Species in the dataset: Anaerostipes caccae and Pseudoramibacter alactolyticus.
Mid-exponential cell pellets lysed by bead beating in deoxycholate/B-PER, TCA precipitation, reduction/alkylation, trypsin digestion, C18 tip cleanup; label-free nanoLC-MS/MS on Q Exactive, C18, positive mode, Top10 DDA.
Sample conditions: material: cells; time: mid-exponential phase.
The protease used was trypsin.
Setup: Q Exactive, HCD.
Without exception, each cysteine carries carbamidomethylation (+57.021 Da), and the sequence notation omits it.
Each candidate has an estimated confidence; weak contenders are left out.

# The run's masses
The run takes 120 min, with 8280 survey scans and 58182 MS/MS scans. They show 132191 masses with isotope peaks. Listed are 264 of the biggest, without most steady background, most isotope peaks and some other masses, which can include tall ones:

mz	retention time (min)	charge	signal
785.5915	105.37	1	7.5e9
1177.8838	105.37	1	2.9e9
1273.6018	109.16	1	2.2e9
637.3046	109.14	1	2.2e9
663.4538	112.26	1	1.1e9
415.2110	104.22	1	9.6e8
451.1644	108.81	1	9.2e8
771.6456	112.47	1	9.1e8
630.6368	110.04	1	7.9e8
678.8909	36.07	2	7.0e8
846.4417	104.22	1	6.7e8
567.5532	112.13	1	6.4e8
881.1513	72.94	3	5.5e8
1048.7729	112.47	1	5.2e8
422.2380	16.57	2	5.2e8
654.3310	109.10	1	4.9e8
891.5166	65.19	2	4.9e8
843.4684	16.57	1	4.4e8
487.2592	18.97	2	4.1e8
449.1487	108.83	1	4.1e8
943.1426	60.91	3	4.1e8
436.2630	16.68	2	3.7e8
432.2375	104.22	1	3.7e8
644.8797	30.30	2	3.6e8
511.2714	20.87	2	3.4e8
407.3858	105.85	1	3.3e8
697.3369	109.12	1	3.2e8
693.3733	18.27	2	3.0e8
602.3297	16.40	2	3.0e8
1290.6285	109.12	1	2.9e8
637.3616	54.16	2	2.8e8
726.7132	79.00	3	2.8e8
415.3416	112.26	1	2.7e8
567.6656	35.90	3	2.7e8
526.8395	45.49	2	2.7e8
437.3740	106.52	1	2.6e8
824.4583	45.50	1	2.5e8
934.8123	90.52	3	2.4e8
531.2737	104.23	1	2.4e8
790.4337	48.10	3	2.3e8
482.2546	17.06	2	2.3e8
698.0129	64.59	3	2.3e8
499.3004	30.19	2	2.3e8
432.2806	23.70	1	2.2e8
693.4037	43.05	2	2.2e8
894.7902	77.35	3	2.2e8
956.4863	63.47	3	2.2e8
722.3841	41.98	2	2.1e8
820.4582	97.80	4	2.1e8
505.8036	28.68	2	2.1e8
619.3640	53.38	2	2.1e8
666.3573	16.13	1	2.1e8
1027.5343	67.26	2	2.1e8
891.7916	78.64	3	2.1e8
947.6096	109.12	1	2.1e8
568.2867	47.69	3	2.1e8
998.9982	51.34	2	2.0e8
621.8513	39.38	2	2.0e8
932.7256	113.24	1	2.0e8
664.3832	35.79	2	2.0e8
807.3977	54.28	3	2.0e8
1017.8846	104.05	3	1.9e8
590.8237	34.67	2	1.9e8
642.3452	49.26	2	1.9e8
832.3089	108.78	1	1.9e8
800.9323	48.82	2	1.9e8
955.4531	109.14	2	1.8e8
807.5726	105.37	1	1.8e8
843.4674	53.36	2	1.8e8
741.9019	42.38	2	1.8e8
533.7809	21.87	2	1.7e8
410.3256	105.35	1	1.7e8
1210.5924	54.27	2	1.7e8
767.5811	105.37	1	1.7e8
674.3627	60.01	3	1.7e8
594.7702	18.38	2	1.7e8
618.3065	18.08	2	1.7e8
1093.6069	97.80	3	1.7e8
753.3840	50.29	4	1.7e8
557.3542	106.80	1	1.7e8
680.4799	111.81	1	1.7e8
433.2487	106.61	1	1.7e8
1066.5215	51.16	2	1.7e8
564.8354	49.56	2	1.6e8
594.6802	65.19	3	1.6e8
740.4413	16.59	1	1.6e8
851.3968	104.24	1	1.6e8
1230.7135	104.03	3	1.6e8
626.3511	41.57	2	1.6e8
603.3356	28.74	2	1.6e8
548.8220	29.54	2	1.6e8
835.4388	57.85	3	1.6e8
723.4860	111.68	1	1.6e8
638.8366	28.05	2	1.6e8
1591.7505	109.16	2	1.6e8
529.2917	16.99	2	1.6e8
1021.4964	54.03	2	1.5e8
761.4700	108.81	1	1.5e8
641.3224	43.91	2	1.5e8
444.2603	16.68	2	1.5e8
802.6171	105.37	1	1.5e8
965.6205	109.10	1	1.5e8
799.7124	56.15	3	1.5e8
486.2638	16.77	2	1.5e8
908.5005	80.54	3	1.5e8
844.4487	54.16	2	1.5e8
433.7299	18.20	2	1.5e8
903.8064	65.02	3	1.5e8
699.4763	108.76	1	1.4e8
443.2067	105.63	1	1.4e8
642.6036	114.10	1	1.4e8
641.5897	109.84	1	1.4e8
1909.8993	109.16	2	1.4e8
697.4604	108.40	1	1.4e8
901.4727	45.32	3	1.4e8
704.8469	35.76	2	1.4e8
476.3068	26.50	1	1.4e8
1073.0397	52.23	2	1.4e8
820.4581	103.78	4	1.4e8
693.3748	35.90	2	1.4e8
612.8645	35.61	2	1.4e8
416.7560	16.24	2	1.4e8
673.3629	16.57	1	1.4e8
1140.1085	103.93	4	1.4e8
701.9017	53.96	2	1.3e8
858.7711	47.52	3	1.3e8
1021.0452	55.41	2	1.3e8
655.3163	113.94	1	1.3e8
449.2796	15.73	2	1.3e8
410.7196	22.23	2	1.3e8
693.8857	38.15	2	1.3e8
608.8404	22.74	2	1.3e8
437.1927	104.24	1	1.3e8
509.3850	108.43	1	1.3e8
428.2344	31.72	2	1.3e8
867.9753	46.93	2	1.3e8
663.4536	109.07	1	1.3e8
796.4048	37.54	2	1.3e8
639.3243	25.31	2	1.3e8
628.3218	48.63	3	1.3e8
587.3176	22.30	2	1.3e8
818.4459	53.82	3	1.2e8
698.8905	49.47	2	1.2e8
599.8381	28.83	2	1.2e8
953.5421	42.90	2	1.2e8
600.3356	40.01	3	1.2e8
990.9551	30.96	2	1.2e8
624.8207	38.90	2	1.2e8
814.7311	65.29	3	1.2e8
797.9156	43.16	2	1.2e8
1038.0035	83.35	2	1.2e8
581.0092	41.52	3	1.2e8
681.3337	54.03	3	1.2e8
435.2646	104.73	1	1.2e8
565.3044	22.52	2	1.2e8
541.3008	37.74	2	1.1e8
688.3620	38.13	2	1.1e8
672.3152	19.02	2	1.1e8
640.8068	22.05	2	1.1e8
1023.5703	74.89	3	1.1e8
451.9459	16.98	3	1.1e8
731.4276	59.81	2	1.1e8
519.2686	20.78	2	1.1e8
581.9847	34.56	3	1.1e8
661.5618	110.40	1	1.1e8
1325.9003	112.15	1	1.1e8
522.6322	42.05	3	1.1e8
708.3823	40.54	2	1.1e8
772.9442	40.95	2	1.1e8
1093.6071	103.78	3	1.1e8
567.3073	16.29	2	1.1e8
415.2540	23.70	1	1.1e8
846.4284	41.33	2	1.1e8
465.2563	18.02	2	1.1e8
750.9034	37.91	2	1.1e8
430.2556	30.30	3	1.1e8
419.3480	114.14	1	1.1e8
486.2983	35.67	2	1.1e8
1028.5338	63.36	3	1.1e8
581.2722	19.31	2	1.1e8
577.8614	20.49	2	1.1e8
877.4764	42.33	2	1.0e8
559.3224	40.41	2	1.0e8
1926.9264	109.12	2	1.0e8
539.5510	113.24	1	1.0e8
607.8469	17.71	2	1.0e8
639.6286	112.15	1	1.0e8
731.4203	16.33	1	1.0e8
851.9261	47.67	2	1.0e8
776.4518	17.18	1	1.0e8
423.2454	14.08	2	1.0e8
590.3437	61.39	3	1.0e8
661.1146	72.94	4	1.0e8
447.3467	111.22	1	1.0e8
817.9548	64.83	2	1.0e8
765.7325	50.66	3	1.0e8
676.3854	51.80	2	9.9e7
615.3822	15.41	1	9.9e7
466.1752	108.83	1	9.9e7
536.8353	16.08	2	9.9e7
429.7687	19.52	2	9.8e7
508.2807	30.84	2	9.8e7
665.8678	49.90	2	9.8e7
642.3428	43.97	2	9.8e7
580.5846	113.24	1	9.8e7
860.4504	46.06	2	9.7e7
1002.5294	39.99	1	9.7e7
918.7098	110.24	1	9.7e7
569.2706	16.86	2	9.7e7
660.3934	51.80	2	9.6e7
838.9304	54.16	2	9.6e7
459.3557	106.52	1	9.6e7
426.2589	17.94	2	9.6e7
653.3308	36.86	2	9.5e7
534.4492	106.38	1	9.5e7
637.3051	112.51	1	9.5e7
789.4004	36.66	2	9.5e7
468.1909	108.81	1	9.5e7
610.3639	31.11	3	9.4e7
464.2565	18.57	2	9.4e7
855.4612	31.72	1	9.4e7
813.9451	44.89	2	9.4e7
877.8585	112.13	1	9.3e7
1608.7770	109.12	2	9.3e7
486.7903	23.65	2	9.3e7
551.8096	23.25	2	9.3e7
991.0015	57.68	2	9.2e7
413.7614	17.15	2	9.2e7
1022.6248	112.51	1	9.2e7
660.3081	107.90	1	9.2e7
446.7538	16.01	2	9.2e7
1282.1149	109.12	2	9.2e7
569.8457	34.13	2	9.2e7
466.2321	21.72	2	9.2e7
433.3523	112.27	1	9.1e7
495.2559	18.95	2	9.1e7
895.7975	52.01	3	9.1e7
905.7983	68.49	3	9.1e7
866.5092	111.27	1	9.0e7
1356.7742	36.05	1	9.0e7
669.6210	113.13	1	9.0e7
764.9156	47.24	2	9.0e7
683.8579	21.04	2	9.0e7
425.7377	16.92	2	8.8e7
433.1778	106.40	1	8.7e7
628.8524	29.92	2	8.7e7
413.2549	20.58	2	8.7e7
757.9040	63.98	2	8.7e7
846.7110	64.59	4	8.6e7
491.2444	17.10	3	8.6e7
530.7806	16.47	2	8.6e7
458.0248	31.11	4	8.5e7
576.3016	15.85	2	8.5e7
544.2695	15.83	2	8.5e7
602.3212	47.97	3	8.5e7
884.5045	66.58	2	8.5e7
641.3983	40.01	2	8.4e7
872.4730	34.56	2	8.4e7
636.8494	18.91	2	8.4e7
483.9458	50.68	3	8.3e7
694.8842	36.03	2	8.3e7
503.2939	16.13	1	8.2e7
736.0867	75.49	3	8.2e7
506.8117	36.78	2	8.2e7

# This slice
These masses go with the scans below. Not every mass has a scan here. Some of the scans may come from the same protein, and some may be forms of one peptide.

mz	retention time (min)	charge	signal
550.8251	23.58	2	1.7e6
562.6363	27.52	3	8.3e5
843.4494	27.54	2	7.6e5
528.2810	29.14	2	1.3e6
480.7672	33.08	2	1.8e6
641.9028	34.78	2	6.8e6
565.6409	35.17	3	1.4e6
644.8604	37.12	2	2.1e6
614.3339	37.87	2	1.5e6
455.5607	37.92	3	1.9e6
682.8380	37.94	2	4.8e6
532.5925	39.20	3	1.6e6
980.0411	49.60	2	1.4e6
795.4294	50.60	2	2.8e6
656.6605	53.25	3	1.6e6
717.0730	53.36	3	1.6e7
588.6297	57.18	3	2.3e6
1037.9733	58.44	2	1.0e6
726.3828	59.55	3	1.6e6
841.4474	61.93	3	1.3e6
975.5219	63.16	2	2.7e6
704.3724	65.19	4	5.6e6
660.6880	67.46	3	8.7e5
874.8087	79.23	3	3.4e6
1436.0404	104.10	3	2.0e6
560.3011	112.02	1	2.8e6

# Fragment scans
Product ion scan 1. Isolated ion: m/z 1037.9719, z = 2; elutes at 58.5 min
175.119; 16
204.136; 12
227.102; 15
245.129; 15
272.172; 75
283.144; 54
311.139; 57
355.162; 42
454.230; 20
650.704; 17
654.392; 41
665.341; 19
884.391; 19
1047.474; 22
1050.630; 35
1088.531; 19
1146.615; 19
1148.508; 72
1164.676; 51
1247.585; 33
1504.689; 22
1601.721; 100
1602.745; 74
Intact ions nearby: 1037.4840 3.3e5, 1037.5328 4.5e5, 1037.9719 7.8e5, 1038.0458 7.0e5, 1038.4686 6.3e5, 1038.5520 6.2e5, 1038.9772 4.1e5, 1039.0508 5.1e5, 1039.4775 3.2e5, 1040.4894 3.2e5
Peak labels: 175.119 = y1, 884.391 = y6, 1047.474 = y7, 1148.508 = y8, 1247.585 = y9, 1504.689 = y11, 1601.721 = y12, 311.139 = b2, 283.144 = a2, 227.102 = int(PE), 355.162 = int(PEQ), 454.230 = int(PEQV)
Leading candidate: YFYPEQVTYSWWSYR
Conf.: very strong
Protein: Exodeoxyribonuclease III (xth, E6MJ26)

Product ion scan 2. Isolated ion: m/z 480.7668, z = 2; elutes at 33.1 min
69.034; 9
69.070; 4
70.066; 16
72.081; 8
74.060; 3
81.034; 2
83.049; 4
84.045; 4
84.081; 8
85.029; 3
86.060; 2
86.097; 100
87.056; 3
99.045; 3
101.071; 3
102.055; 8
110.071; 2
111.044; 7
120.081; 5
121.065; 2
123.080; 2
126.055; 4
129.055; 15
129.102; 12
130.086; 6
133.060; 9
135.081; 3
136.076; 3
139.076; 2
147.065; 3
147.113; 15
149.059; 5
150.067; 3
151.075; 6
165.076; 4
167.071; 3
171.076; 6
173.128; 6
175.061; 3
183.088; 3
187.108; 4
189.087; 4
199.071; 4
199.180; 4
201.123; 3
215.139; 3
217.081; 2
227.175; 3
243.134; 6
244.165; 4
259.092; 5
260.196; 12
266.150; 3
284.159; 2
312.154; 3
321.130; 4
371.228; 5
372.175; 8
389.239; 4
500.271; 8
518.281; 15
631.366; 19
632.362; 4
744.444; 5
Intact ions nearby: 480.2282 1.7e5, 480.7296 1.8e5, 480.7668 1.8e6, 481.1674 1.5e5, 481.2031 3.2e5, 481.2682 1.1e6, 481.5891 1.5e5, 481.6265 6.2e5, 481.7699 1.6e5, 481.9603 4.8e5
Peak labels: 147.113 = y1, 260.196 = y2, 631.366 = y5, 744.444 = y6, 217.081 = b2, 129.102 = y1-18, 130.086 = y1-17, 199.071 = b2-18, 312.154 = b3-18, 189.087 = a2, 372.175 = int(LEE), 74.060 = imm T, 84.045 = imm E-18, 84.081 = imm K-17, 86.097 = imm L/I, 102.055 = imm E
Leading candidate: DTLEEIIK
Conf.: weak

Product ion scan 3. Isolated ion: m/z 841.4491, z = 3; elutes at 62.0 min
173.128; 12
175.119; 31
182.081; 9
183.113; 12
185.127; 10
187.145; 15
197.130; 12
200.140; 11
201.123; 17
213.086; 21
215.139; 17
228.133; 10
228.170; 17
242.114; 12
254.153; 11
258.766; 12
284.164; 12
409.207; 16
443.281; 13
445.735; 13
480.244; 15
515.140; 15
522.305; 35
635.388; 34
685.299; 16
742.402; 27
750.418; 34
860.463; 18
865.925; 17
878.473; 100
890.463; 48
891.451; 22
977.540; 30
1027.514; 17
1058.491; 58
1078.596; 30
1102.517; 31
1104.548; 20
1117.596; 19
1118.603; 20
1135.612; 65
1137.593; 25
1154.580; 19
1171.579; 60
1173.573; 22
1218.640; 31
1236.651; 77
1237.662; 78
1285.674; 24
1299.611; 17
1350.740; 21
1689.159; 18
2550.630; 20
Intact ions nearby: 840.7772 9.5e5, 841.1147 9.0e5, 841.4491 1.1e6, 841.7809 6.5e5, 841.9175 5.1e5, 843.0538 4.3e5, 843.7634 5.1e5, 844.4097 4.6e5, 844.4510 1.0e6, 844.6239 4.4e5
Peak labels: 175.119 = y1, 522.305 = y4, 635.388 = y5, 750.418 = y6, 878.473 = y7, 977.540 = y8, 1078.596 = y9, 1135.612 = y10, 1236.651 = y11, 228.170 = b2, 1058.491 = b10, 1171.579 = b11, 860.463 = y7-18, 1117.596 = y10-18, 1118.603 = y10-17, 1218.640 = y11-18, 284.164 = b5-18^2+, 1154.580 = b11-17, 173.128 = int(TV-28), 183.113 = int(TV-18), 187.145 = int(IT-28), 197.130 = int(IT-18), 200.140 = int(VQ-28), 201.123 = int(TV), 215.139 = int(IT), 228.133 = int(VQ), 1237.662 = y11 M+1
Leading candidate: VKIEDAGDTELITGTVQDIFTVR isolated at M+2
Conf.: very strong
Protein: DNA-directed RNA polymerase subunit beta' (rpoC, E6MHM8)

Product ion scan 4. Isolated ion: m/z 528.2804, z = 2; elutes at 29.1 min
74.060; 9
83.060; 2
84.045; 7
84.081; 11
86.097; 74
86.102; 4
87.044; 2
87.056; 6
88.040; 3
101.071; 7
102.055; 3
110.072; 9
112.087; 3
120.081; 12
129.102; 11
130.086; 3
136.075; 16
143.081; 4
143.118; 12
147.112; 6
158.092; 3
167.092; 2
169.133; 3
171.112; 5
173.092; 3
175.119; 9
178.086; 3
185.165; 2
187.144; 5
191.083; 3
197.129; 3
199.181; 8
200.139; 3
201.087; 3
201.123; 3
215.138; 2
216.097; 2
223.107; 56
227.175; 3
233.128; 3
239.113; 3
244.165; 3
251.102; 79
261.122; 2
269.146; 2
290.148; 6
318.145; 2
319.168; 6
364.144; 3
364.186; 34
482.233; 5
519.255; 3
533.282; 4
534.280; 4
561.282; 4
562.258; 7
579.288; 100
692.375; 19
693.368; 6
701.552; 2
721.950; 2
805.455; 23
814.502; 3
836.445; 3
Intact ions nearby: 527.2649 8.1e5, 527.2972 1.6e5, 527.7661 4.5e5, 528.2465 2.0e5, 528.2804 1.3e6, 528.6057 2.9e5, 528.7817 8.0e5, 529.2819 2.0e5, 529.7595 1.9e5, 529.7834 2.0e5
Peak labels: 175.119 = y1, 319.168 = y3, 482.233 = y4, 579.288 = y5, 290.148 = y5^2+, 692.375 = y6, 805.455 = y7, 251.102 = b2, 364.186 = b3, 158.092 = y1-17, 561.282 = y5-18, 562.258 = y5-17, 223.107 = a2, 199.181 = int(LI-28), 227.175 = int(LI), 233.128 = int(PY-28), 261.122 = int(PY), 318.145 = int(PYG), 86.097 = imm L/I, 112.087 = imm R-17, 136.075 = imm Y
Leading candidate: SYLIPYGSR
Conf.: very strong
Protein: DNA-directed RNA polymerase subunit beta' (rpoC, E6MHM8)

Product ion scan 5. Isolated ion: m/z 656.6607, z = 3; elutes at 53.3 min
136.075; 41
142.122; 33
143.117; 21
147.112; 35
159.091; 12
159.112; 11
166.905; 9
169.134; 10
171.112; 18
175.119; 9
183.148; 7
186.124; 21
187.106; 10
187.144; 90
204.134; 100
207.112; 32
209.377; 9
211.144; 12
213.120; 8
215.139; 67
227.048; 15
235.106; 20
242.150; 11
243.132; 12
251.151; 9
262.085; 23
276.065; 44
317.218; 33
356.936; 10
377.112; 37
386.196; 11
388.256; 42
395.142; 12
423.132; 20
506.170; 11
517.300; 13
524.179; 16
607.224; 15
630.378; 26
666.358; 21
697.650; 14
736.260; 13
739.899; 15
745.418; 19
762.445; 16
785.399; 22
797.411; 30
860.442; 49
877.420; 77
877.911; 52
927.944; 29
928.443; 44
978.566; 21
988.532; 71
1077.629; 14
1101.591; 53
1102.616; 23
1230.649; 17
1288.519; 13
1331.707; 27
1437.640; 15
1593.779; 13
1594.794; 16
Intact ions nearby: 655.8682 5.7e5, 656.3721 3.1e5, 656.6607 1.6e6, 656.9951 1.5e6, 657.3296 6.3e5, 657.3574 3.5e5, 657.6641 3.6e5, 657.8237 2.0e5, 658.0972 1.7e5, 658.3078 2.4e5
Peak labels: 147.112 = y1, 204.134 = y2, 317.218 = y3, 159.112 = y3^2+, 388.256 = y4, 517.300 = y5, 630.378 = y6, 745.418 = y7, 860.442 = y8, 988.532 = y9, 1230.649 = y11, 1331.707 = y12, 666.358 = y12^2+, 739.899 = y13^2+, 1593.779 = y14, 797.411 = y14^2+, 877.420 = y15^2+, 927.944 = y16^2+, 215.139 = b2, 186.124 = y2-18, 187.106 = y2-17, 187.144 = a2, 143.117 = int(LG-28), 171.112 = int(LG), 242.150 = int(ALG), 243.132 = int(EL), 262.085 = int(TC), 276.065 = int(CD), 377.112 = int(TCD), 423.132 = int(CDF), 524.179 = int(TCDF), 928.443 = y16^2+ M+1, 1594.794 = y14 M+1
Leading candidate: ITCDFTELKDDLEALGK
Conf.: very strong
Protein: UPF0237 protein HMP0721_0437 (HMP0721_0437, E6MEK4)

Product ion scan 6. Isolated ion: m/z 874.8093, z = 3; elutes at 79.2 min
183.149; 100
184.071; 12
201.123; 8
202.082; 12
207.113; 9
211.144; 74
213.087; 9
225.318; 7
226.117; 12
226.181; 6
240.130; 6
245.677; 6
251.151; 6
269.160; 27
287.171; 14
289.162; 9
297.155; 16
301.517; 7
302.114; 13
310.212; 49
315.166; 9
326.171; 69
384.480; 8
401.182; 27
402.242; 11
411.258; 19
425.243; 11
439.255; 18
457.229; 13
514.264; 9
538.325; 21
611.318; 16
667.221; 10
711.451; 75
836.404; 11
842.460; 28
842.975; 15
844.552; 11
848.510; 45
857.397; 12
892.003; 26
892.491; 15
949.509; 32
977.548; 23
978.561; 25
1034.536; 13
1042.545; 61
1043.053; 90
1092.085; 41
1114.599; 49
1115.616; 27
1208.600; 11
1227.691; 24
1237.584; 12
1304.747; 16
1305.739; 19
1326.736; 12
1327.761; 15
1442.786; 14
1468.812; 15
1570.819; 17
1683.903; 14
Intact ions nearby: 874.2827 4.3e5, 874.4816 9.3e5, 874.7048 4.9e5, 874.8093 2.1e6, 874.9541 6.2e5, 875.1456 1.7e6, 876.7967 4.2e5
Peak labels: 289.162 = y2, 402.242 = y3, 711.451 = y6, 848.510 = y7, 977.548 = y8, 1114.599 = y9, 1227.691 = y10, 1570.819 = y13, 1683.903 = y14, 842.460 = y14^2+, 892.003 = y15^2+, 949.509 = y16^2+, 1042.545 = y17^2+, 1092.085 = y18^2+, 326.171 = b3, 439.255 = b4, 538.325 = b5, 201.123 = a2, 411.258 = a4, 183.149 = int(PI-28), 211.144 = int(PI), 213.087 = int(DP), 251.151 = int(IH), 302.114 = int(WD), 310.212 = int(PIV), 401.182 = int(VWD), 457.229 = int(DVLE), 514.264 = int(IVWD), 611.318 = int(PIVWD), 1043.053 = y17^2+ M+1
Leading candidate: LDPIVWDVLEDVIHEHPVLLNR isolated at M+1
Conf.: strong
Protein: DNA-directed RNA polymerase subunit beta' (rpoC, E6MHM8)

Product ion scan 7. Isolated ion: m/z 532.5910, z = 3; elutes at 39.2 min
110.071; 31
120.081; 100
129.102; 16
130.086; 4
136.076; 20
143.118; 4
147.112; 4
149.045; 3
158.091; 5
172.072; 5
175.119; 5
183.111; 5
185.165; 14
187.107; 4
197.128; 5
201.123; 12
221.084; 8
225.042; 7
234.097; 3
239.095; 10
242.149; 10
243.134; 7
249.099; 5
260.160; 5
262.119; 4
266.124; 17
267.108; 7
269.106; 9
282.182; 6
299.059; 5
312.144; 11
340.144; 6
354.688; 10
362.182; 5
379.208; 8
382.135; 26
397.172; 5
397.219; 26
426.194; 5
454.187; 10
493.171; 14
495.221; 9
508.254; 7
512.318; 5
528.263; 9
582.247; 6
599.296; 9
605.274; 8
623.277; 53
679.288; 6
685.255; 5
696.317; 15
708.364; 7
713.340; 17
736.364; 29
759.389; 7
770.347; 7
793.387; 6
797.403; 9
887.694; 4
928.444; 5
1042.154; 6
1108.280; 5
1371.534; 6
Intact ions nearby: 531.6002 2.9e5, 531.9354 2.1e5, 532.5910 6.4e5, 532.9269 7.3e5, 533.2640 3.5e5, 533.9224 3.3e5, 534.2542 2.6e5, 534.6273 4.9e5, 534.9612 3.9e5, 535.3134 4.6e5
Peak labels: 260.160 = y2, 397.219 = y3, 528.263 = y4, 599.296 = y5, 713.340 = y6, 242.149 = b2, 379.208 = b3, 508.254 = b4, 623.277 = b5, 312.144 = b5^2+, 736.364 = b6, 243.134 = y2-17, 696.317 = y6-17, 362.182 = b3-17, 708.364 = a6, 249.099 = int(HE-18), 262.119 = int(FN), 266.124 = int(QH), 267.108 = int(HE), 269.106 = int(MH), 340.144 = int(AMH), 382.135 = int(HED), 454.187 = int(NAMH), 495.221 = int(HEDI), 110.071 = imm H, 120.081 = imm F
Leading candidate: IQHEDIFNAMHQI
Conf.: very strong
Protein: UPF0237 protein HMP0721_0437 (HMP0721_0437, E6MEK4)

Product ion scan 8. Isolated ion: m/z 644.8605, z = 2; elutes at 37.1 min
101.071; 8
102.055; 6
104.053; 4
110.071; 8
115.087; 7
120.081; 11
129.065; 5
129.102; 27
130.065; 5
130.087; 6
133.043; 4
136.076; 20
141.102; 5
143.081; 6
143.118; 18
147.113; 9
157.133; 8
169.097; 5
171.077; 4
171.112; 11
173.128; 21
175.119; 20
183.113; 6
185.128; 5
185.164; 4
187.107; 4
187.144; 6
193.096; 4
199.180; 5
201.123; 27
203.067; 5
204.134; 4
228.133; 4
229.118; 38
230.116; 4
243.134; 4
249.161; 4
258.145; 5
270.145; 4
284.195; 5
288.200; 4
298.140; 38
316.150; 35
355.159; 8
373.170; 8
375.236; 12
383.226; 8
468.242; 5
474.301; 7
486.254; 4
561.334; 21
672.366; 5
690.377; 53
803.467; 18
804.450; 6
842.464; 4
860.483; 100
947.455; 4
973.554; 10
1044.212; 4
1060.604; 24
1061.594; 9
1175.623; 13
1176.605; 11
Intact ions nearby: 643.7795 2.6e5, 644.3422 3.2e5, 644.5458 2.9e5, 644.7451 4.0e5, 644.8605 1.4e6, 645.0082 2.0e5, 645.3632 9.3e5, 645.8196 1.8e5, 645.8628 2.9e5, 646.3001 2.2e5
Peak labels: 175.119 = y1, 288.200 = y2, 375.236 = y3, 474.301 = y4, 561.334 = y5, 690.377 = y6, 803.467 = y7, 860.483 = y8, 973.554 = y9, 1060.604 = y10, 1175.623 = y11, 229.118 = b2, 316.150 = b3, 486.254 = b5, 672.366 = y6-18, 842.464 = y8-18, 298.140 = b3-18, 468.242 = b5-18, 201.123 = a2, 143.118 = int(LG-28), 169.097 = int(SV-18), 171.112 = int(LG), 187.107 = int(SV), 203.067 = int(DS), 243.134 = int(IE), 258.145 = int(SLG), 284.195 = int(LGI), 373.170 = int(DSLG), 102.055 = imm E
Leading candidate: IDSLGIESVSIR
Conf.: very strong
Protein: DNA-directed RNA polymerase subunit beta' (rpoC, E6MHM8)

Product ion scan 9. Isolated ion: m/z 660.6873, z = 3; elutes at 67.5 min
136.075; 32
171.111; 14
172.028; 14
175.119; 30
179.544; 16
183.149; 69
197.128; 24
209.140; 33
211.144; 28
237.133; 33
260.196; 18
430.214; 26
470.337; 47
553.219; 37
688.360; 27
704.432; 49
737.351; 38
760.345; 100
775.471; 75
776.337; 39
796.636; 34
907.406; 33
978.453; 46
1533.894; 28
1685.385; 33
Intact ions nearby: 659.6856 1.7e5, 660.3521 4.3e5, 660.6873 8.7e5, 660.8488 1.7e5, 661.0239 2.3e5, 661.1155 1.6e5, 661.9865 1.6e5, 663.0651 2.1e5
Peak labels: -
Leading candidate: no reliable match

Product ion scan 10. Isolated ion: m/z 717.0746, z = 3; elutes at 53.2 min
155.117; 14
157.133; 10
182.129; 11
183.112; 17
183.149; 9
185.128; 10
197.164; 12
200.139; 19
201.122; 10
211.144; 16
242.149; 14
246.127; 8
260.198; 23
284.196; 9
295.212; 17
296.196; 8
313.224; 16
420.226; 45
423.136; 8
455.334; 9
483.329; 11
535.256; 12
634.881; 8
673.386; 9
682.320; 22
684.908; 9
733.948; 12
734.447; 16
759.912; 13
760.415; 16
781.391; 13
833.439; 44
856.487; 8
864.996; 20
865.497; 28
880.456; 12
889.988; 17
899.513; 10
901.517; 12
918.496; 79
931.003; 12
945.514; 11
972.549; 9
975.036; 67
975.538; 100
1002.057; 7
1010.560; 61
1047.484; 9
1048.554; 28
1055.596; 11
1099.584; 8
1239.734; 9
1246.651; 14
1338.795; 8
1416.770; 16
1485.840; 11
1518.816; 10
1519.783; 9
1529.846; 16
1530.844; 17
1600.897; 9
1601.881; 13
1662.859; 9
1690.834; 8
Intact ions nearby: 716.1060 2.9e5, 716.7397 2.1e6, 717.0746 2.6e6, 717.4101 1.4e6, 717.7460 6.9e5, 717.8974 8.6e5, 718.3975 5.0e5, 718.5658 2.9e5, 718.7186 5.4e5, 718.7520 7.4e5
Peak labels: -
Leading candidate: no reliable match

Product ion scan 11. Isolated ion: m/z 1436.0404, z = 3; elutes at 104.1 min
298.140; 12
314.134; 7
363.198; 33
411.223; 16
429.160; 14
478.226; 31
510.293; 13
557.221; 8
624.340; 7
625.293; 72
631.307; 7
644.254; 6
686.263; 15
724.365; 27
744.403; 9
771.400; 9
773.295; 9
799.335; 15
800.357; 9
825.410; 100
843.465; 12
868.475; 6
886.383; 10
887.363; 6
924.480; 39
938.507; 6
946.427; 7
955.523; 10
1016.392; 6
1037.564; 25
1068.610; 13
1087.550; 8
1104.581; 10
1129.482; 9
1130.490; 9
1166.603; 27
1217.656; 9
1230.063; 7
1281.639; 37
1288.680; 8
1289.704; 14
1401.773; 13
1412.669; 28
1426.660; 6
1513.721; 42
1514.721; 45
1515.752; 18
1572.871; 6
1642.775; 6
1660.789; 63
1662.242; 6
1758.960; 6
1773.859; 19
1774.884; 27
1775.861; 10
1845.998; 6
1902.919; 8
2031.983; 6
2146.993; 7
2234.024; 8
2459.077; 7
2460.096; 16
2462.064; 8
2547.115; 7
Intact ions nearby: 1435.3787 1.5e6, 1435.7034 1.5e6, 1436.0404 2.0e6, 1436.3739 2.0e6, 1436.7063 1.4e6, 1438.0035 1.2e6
Peak labels: 363.198 = y3, 478.226 = y4, 625.293 = y5, 724.365 = y6, 825.410 = y7, 924.480 = y8, 1037.564 = y9, 1166.603 = y10, 1281.639 = y11, 1412.669 = y12, 1513.721 = y13, 1660.789 = y14, 1773.859 = y15, 1902.919 = y16, 2031.983 = y17, 2146.993 = y18, 2234.024 = y19, 2460.096 = y21, 2547.115 = y22, 631.307 = b6, 744.403 = b7, 843.465 = b8, 1104.581 = b10, 1217.656 = b11, 1288.680 = b12, 1401.773 = b13, 1642.775 = y14-18, 1087.550 = b10-17, 298.140 = int(PEA), 314.134 = int(SPE), 411.223 = int(LPEA), 429.160 = int(PESD), 510.293 = int(PEALV), 624.340 = int(PEALVN), 1514.721 = y13 M+1
Leading candidate: GYLPEALVNFLALLGWSPESDQ[Deamidated]EIFTMDELVTVFDTSR isolated at M+2
Conf.: moderate
Alternatives: GYLPEALVNFLALLGWSPESDQEIFTMDELVTVFDTSR isolated at M+3 - very weak
Deamidation and a 13C precursor both add about 1 Da.
Protein: Glutamate--tRNA ligase (gltX, E6MEH5)

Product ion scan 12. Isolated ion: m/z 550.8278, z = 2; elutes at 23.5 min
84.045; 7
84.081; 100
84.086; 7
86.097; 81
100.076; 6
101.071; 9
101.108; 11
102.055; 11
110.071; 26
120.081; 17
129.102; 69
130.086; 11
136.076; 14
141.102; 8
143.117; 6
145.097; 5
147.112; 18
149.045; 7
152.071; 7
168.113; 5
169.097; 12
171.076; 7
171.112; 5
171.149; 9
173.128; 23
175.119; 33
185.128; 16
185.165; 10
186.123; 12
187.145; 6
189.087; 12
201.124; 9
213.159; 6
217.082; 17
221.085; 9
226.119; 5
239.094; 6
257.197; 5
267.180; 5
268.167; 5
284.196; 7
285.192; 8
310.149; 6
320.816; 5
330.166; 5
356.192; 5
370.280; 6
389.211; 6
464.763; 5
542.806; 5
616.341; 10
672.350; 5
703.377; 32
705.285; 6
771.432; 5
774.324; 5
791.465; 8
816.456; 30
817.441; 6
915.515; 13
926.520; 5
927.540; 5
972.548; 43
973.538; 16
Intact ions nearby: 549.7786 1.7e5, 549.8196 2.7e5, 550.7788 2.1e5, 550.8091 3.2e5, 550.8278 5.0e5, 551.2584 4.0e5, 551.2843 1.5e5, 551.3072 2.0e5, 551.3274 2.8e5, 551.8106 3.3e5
Peak labels: 175.119 = y1, 389.211 = y3, 616.341 = y5, 703.377 = y6, 816.456 = y7, 915.515 = y8, 972.548 = y9, 186.123 = b2, 285.192 = b3, 926.520 = b9, 168.113 = b2-18, 169.097 = b2-17, 267.180 = b3-18, 268.167 = b3-17, 101.108 = a1, 257.197 = a3, 84.081 = imm K-17, 86.097 = imm L/I
Leading candidate: KGVLSNIVDR
Conf.: very strong
Protein: DNA-directed RNA polymerase subunit beta' (rpoC, E6MHM8)

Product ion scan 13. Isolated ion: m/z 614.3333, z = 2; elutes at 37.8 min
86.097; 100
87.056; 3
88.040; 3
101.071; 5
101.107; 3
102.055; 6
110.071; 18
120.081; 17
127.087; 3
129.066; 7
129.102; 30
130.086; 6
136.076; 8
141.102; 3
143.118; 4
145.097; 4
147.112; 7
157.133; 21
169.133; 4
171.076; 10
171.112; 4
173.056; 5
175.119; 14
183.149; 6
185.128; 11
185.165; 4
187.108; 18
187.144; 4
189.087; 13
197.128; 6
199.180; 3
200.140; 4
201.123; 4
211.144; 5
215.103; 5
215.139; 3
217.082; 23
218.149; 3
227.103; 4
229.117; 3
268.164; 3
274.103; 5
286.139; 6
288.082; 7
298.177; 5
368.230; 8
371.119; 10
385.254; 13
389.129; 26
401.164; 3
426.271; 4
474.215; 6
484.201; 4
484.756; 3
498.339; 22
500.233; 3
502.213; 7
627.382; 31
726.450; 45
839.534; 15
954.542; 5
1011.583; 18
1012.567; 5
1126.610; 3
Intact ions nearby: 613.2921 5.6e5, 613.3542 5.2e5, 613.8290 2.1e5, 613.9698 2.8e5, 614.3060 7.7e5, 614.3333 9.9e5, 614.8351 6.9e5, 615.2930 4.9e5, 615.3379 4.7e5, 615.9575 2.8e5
Peak labels: 175.119 = y1, 385.254 = y3, 498.339 = y4, 627.382 = y5, 726.450 = y6, 839.534 = y7, 1011.583 = y9, 1126.610 = y10, 217.082 = b2, 274.103 = b3, 389.129 = b4, 502.213 = b5, 368.230 = y3-17, 371.119 = b4-18, 484.201 = b5-18, 189.087 = a2, 474.215 = a5, 173.056 = int(DG), 183.149 = int(LP-28), 201.123 = int(DI-28), 211.144 = int(LP), 229.117 = int(DI), 286.139 = int(GDI), 288.082 = int(DGD), 401.164 = int(DGDI), 86.097 = imm L/I, 88.040 = imm D, 102.055 = imm E
Leading candidate: TDGDIVELPIR
Conf.: very strong
Protein: DNA-directed RNA polymerase subunit beta' (rpoC, E6MHM8)

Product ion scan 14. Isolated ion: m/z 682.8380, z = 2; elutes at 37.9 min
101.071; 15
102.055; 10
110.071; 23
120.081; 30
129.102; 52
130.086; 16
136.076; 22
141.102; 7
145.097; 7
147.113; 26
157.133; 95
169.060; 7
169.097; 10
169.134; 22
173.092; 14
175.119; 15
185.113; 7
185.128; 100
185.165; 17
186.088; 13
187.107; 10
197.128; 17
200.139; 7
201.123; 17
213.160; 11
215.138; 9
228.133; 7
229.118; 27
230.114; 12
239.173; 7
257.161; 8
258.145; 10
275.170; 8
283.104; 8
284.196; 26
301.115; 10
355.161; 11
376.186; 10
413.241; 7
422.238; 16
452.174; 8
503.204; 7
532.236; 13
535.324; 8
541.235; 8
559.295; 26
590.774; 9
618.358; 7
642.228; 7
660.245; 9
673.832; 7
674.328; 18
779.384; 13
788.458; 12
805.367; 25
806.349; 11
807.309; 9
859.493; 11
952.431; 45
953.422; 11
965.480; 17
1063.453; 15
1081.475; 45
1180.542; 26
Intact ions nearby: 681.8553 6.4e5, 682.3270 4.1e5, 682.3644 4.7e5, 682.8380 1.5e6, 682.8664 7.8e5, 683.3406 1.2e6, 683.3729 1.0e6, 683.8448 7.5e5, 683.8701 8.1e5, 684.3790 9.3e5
Peak labels: 147.113 = y1, 275.170 = y2, 535.324 = y4, 779.384 = y6, 965.480 = y8, 186.088 = b2, 301.115 = b3, 129.102 = y1-18, 130.086 = y1-17, 257.161 = y2-18, 258.145 = y2-17, 169.060 = b2-17, 283.104 = b3-18, 101.071 = a1, 673.832 = parent-18^2+, 674.328 = parent-17^2+, 102.055 = imm E, 120.081 = imm F
Leading candidate: QGDVSVEDFLQK
Conf.: strong
Protein: Glutamate--tRNA ligase (gltX, E6MEH5)

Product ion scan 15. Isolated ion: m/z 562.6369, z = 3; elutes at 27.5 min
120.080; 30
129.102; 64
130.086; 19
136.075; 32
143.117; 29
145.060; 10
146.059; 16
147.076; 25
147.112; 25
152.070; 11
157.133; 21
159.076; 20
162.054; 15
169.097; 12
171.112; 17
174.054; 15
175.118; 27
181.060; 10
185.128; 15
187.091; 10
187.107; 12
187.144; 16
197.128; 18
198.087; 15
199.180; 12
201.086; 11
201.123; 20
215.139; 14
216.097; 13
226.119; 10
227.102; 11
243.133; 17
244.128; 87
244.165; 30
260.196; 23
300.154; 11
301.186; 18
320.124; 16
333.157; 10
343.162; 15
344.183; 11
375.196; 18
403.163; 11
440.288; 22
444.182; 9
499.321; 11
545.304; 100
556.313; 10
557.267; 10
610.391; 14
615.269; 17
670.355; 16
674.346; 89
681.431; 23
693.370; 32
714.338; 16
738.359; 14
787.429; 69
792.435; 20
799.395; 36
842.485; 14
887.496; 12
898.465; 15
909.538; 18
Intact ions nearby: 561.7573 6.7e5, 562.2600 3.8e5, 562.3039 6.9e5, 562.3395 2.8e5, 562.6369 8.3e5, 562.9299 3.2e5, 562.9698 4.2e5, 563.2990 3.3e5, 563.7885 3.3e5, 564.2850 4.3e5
Peak labels: 175.118 = y1, 375.196 = y3, 545.304 = y5, 674.346 = y6, 787.429 = y7, 185.128 = b2, 556.313 = b5, 670.355 = b6, 799.395 = b7, 898.465 = b8, 157.133 = a2, 300.154 = int(IEG), 343.162 = int(NEV)
Leading candidate: ALKENNEVIEGLAER isolated at M+1
Conf.: very strong
Protein: DNA-directed RNA polymerase subunit beta' (rpoC, E6MHM8)

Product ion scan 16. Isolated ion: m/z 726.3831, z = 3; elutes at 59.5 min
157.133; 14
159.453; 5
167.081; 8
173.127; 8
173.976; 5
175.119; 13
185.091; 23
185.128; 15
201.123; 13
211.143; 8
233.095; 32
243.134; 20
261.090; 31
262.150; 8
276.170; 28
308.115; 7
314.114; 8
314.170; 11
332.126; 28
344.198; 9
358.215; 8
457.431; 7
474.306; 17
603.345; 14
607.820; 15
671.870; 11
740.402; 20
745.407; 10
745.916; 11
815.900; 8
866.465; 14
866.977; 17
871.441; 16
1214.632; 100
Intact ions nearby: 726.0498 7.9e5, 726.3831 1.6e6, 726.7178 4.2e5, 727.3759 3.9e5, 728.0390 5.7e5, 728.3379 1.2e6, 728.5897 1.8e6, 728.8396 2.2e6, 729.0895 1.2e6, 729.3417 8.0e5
Peak labels: 175.119 = y1, 262.150 = y2, 474.306 = y4, 603.345 = y5, 740.402 = y6, 871.441 = y7, 1214.632 = y10, 607.820 = y10^2+, 671.870 = y11^2+, 745.407 = y12^2+, 866.465 = y14^2+, 261.090 = b2, 332.126 = b3, 314.114 = b3-18, 233.095 = a2, 157.133 = int(AI-28), 185.128 = int(AI), 243.134 = int(IE), 276.170 = int(FK), 314.170 = int(AIE), 344.198 = int(PFV), 745.916 = y12^2+ M+1
Leading candidate: EMAIELFKPFVMHELVSR isolated at M+1
Conf.: very strong
Protein: DNA-directed RNA polymerase subunit beta' (rpoC, E6MHM8)

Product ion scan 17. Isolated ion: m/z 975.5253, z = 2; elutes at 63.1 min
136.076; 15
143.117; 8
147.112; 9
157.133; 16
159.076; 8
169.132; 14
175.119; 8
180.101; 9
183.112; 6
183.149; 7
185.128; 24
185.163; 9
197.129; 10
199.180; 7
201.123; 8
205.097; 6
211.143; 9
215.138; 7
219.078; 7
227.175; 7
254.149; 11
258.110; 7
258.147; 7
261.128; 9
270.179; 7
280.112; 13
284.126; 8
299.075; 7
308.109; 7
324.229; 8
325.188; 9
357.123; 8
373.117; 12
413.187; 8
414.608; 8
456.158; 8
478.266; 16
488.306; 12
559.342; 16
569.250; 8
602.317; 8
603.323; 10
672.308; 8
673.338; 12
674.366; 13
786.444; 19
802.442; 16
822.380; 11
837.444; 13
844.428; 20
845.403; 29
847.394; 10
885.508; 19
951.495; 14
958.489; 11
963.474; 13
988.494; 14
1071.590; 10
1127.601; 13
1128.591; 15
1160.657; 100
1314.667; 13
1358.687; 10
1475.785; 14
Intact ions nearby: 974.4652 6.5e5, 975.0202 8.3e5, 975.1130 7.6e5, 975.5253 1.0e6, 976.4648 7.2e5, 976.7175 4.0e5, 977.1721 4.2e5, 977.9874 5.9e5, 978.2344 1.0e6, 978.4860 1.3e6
Peak labels: 147.112 = y1, 488.306 = y4, 559.342 = y5, 674.366 = y6, 837.444 = y7, 1160.657 = y10, 1475.785 = y13, 185.128 = b2, 258.147 = y2-18, 672.308 = b7-18, 157.133 = a2, 324.229 = int(PIL), 602.317 = int(PILYD), 136.076 = imm Y, 603.323 = int(PILYD) M+1
Leading candidate: AIMSADTVPILYDALVEK isolated at M+1
Conf.: strong
Protein: Glutamate--tRNA ligase (gltX, E6MEH5)

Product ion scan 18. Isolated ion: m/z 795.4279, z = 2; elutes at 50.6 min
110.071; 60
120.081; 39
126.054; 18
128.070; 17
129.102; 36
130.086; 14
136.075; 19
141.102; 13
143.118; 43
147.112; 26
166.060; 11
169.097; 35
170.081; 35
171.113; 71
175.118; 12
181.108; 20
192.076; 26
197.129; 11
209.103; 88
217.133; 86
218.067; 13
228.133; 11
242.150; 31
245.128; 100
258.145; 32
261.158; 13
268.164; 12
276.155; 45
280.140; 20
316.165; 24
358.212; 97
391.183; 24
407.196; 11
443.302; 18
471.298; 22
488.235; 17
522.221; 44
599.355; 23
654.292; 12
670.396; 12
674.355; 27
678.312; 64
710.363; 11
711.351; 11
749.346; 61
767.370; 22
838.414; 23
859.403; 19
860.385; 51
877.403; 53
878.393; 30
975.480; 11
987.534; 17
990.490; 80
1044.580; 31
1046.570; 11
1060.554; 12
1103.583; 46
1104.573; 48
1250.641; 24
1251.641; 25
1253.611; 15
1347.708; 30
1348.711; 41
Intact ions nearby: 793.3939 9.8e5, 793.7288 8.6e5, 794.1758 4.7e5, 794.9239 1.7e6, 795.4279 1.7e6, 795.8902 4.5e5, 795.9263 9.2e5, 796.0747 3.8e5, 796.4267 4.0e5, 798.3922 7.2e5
Peak labels: 147.112 = y1, 276.155 = y2, 391.183 = y3, 522.221 = y4, 678.312 = y6, 749.346 = y7, 877.403 = y8, 990.490 = y9, 1103.583 = y10, 1250.641 = y11, 1347.708 = y12, 674.355 = y12^2+, 171.113 = b2, 242.150 = b3, 599.355 = b6, 129.102 = y1-18, 130.086 = y1-17, 258.145 = y2-18, 859.403 = y8-18, 860.385 = y8-17, 143.118 = a2, 141.102 = int(AP-28), 169.097 = int(AP), 217.133 = int(PF-28), 228.133 = int(AGV), 245.128 = int(PF), 261.158 = int(FL), 316.165 = int(APF), 358.212 = int(PFL), 471.298 = int(PFLI), 670.396 = int(PFLIQA), 120.081 = imm F, 1251.641 = y11 M+1, 1348.711 = y12 M+1
Leading candidate: GIAPFLIQAGVMDEK isolated at M+1
Conf.: very strong
Protein: Glutamate--tRNA ligase (gltX, E6MEH5)

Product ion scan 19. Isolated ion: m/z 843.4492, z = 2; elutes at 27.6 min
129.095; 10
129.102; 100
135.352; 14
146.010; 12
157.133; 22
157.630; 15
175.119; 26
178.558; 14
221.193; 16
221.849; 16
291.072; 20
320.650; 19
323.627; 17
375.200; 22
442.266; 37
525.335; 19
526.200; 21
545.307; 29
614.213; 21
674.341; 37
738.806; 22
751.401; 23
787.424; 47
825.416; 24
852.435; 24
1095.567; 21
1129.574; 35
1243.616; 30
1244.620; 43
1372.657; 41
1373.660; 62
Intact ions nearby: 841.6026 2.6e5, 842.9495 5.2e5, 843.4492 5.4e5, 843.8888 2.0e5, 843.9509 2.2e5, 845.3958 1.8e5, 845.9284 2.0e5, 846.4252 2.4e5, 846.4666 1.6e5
Peak labels: 175.119 = y1, 375.200 = y3, 545.307 = y5, 674.341 = y6, 787.424 = y7, 1129.574 = y10, 1243.616 = y11, 1372.657 = y12, 442.266 = b4, 157.133 = a2, 1244.620 = y11 M+1, 1373.660 = y12 M+1
Leading candidate: ALKENNEVIEGLAER isolated at M+1
Conf.: very strong
Protein: DNA-directed RNA polymerase subunit beta' (rpoC, E6MHM8)

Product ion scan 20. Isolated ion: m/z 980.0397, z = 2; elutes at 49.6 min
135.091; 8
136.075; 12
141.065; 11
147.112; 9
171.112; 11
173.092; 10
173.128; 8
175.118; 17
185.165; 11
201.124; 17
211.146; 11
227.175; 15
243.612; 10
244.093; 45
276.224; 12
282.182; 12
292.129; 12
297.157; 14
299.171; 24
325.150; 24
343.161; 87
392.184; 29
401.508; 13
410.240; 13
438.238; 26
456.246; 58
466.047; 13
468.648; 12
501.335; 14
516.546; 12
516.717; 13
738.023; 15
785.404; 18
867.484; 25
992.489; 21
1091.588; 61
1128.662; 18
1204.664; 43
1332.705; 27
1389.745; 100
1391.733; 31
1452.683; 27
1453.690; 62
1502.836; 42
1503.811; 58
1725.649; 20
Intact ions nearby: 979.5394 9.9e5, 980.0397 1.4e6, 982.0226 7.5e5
Peak labels: 175.118 = y1, 1091.588 = y11, 1204.664 = y12, 1332.705 = y13, 1389.745 = y14, 1502.836 = y15, 244.093 = b2, 343.161 = b3, 456.246 = b4, 867.484 = b8, 325.150 = b3-18, 438.238 = b4-18, 171.112 = int(IG), 227.175 = int(II), 282.182 = int(IPA), 299.171 = int(IGQ), 136.075 = imm Y
Leading candidate: ENVIIGQLIPAGTGVGTYR isolated at M+1
Conf.: strong
Protein: DNA-directed RNA polymerase subunit beta' (rpoC, E6MHM8)

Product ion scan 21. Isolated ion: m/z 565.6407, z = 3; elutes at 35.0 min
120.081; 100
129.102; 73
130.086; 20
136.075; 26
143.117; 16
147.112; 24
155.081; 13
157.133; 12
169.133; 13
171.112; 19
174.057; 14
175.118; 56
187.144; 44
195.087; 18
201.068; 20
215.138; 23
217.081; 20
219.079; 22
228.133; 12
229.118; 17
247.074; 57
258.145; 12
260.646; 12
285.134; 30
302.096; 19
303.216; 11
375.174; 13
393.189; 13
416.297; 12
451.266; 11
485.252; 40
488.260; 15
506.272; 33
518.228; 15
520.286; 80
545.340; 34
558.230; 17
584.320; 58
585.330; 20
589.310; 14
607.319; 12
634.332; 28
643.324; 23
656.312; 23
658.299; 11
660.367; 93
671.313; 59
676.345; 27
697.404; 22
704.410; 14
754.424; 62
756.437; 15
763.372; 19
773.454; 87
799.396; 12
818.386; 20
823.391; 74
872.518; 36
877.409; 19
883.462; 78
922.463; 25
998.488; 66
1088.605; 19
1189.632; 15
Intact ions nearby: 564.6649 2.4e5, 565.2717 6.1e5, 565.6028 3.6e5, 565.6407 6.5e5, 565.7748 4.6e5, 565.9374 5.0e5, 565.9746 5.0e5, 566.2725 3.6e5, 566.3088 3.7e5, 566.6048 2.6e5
Peak labels: 175.118 = y1, 303.216 = y2, 416.297 = y3, 545.340 = y4, 660.367 = y5, 773.454 = y6, 872.518 = y7, 1088.605 = y9, 1189.632 = y10, 195.087 = b2, 393.189 = b4, 506.272 = b5, 607.319 = b6, 823.391 = b8, 922.463 = b9, 375.174 = b4-18, 488.260 = b5-18, 589.310 = b6-18, 676.345 = b7-18
Leading candidate: HGPTITSEVLDEIKR
Conf.: very strong
Protein: DNA-directed RNA polymerase subunit beta' (rpoC, E6MHM8)

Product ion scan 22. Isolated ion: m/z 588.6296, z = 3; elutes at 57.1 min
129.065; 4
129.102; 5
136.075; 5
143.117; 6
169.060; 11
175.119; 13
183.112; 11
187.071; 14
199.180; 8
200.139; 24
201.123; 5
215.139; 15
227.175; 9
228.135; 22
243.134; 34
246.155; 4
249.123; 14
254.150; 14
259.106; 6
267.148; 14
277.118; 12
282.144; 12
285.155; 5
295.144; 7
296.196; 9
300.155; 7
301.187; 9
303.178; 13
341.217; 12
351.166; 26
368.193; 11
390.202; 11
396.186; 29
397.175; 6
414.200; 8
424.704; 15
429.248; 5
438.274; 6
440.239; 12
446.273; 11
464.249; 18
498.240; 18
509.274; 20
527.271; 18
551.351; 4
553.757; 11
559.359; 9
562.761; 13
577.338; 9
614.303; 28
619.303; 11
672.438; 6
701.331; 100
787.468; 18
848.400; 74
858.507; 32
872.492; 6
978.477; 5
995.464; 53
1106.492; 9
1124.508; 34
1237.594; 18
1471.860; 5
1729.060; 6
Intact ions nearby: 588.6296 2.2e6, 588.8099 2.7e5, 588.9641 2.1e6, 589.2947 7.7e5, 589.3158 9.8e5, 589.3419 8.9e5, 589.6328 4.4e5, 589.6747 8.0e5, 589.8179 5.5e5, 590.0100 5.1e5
Peak labels: 175.119 = y1, 246.155 = y2, 303.178 = y3, 440.239 = y4, 527.271 = y5, 614.303 = y6, 701.331 = y7, 351.166 = y7^2+, 848.400 = y8, 424.704 = y8^2+, 995.464 = y9, 498.240 = y9^2+, 1124.508 = y10, 562.761 = y10^2+, 619.303 = y11^2+, 187.071 = b2, 300.155 = b3, 414.200 = b4, 1237.594 = b11, 1106.492 = y10-18, 553.757 = y10-18^2+, 169.060 = b2-18, 282.144 = b3-18, 396.186 = b4-18, 397.175 = b4-17, 509.274 = b5-18, 129.065 = int(GA), 199.180 = int(IL-28), 200.139 = int(LN-28), 215.139 = int(LE-28), 227.175 = int(IL), 228.135 = int(LN), 243.134 = int(LE), 249.123 = int(EF-28), 259.106 = int(EF-18), 267.148 = int(FF-28), 277.118 = int(EF), 285.155 = int(GLN), 295.144 = int(FF), 341.217 = int(LNI), 390.202 = int(LEF)
Leading candidate: EGLNILEFFSSSHGAR
Conf.: very strong
Protein: DNA-directed RNA polymerase subunit beta' (rpoC, E6MHM8)

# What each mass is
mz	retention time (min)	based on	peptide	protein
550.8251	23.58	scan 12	KGVLSNIVDR	rpoC
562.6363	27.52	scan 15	ALKENNEVIEGLAER isolated at M+1	rpoC
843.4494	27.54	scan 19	ALKENNEVIEGLAER isolated at M+1	rpoC
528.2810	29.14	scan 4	SYLIPYGSR	rpoC
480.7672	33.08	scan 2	DTLEEIIK (only a guess)	-
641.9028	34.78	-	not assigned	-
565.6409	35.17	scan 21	HGPTITSEVLDEIKR	rpoC
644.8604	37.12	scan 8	IDSLGIESVSIR	rpoC
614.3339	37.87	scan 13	TDGDIVELPIR	rpoC
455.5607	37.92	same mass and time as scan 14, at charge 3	QGDVSVEDFLQK	gltX
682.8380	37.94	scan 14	QGDVSVEDFLQK	gltX
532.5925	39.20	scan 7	IQHEDIFNAMHQI	UPF0237 protein HMP0721_0437 (E6MEK4)
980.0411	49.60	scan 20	ENVIIGQLIPAGTGVGTYR isolated at M+1	rpoC
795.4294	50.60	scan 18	GIAPFLIQAGVMDEK isolated at M+1	gltX
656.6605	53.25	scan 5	ITCDFTELKDDLEALGK	UPF0237 protein HMP0721_0437 (E6MEK4)
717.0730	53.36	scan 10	not assigned	-
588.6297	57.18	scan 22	EGLNILEFFSSSHGAR	rpoC
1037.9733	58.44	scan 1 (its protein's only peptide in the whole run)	YFYPEQVTYSWWSYR	xth (rests on one peptide)
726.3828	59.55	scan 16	EMAIELFKPFVMHELVSR isolated at M+1	rpoC
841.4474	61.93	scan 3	VKIEDAGDTELITGTVQDIFTVR isolated at M+2	rpoC
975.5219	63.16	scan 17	AIMSADTVPILYDALVEK isolated at M+1	gltX
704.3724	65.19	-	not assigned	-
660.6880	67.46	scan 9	not assigned	-
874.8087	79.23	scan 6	LDPIVWDVLEDVIHEHPVLLNR isolated at M+1	rpoC
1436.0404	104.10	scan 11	GYLPEALVNFLALLGWSPESDQ[Deamidated]EIFTMDELVTVFDTSR isolated at M+2 (uncertain)	gltX
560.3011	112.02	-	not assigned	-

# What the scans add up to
- Scans 3, 4, 6, 8, 12, 13, 15, 16, 19, 20, 21 and 22: 11 peptides of DNA-directed RNA polymerase subunit beta' (rpoC, E6MHM8). These scans cover residues 362-379, 395-416, 614-623, 628-642, 751-761, 766-781, 825-839, 873-884, 997-1005, 1074-1096 and 1159-1177 of its 1284 residues.
- Scans 5 and 7: 2 peptides of UPF0237 protein HMP0721_0437 (HMP0721_0437, E6MEK4). These scans cover residues 53-69 and 77-89 of its 89 residues.
- Scans 11, 14, 17 and 18: 4 peptides of Glutamate--tRNA ligase (gltX, E6MEH5). These scans cover residues 261-310, 342-356 and 404-421 of its 497 residues.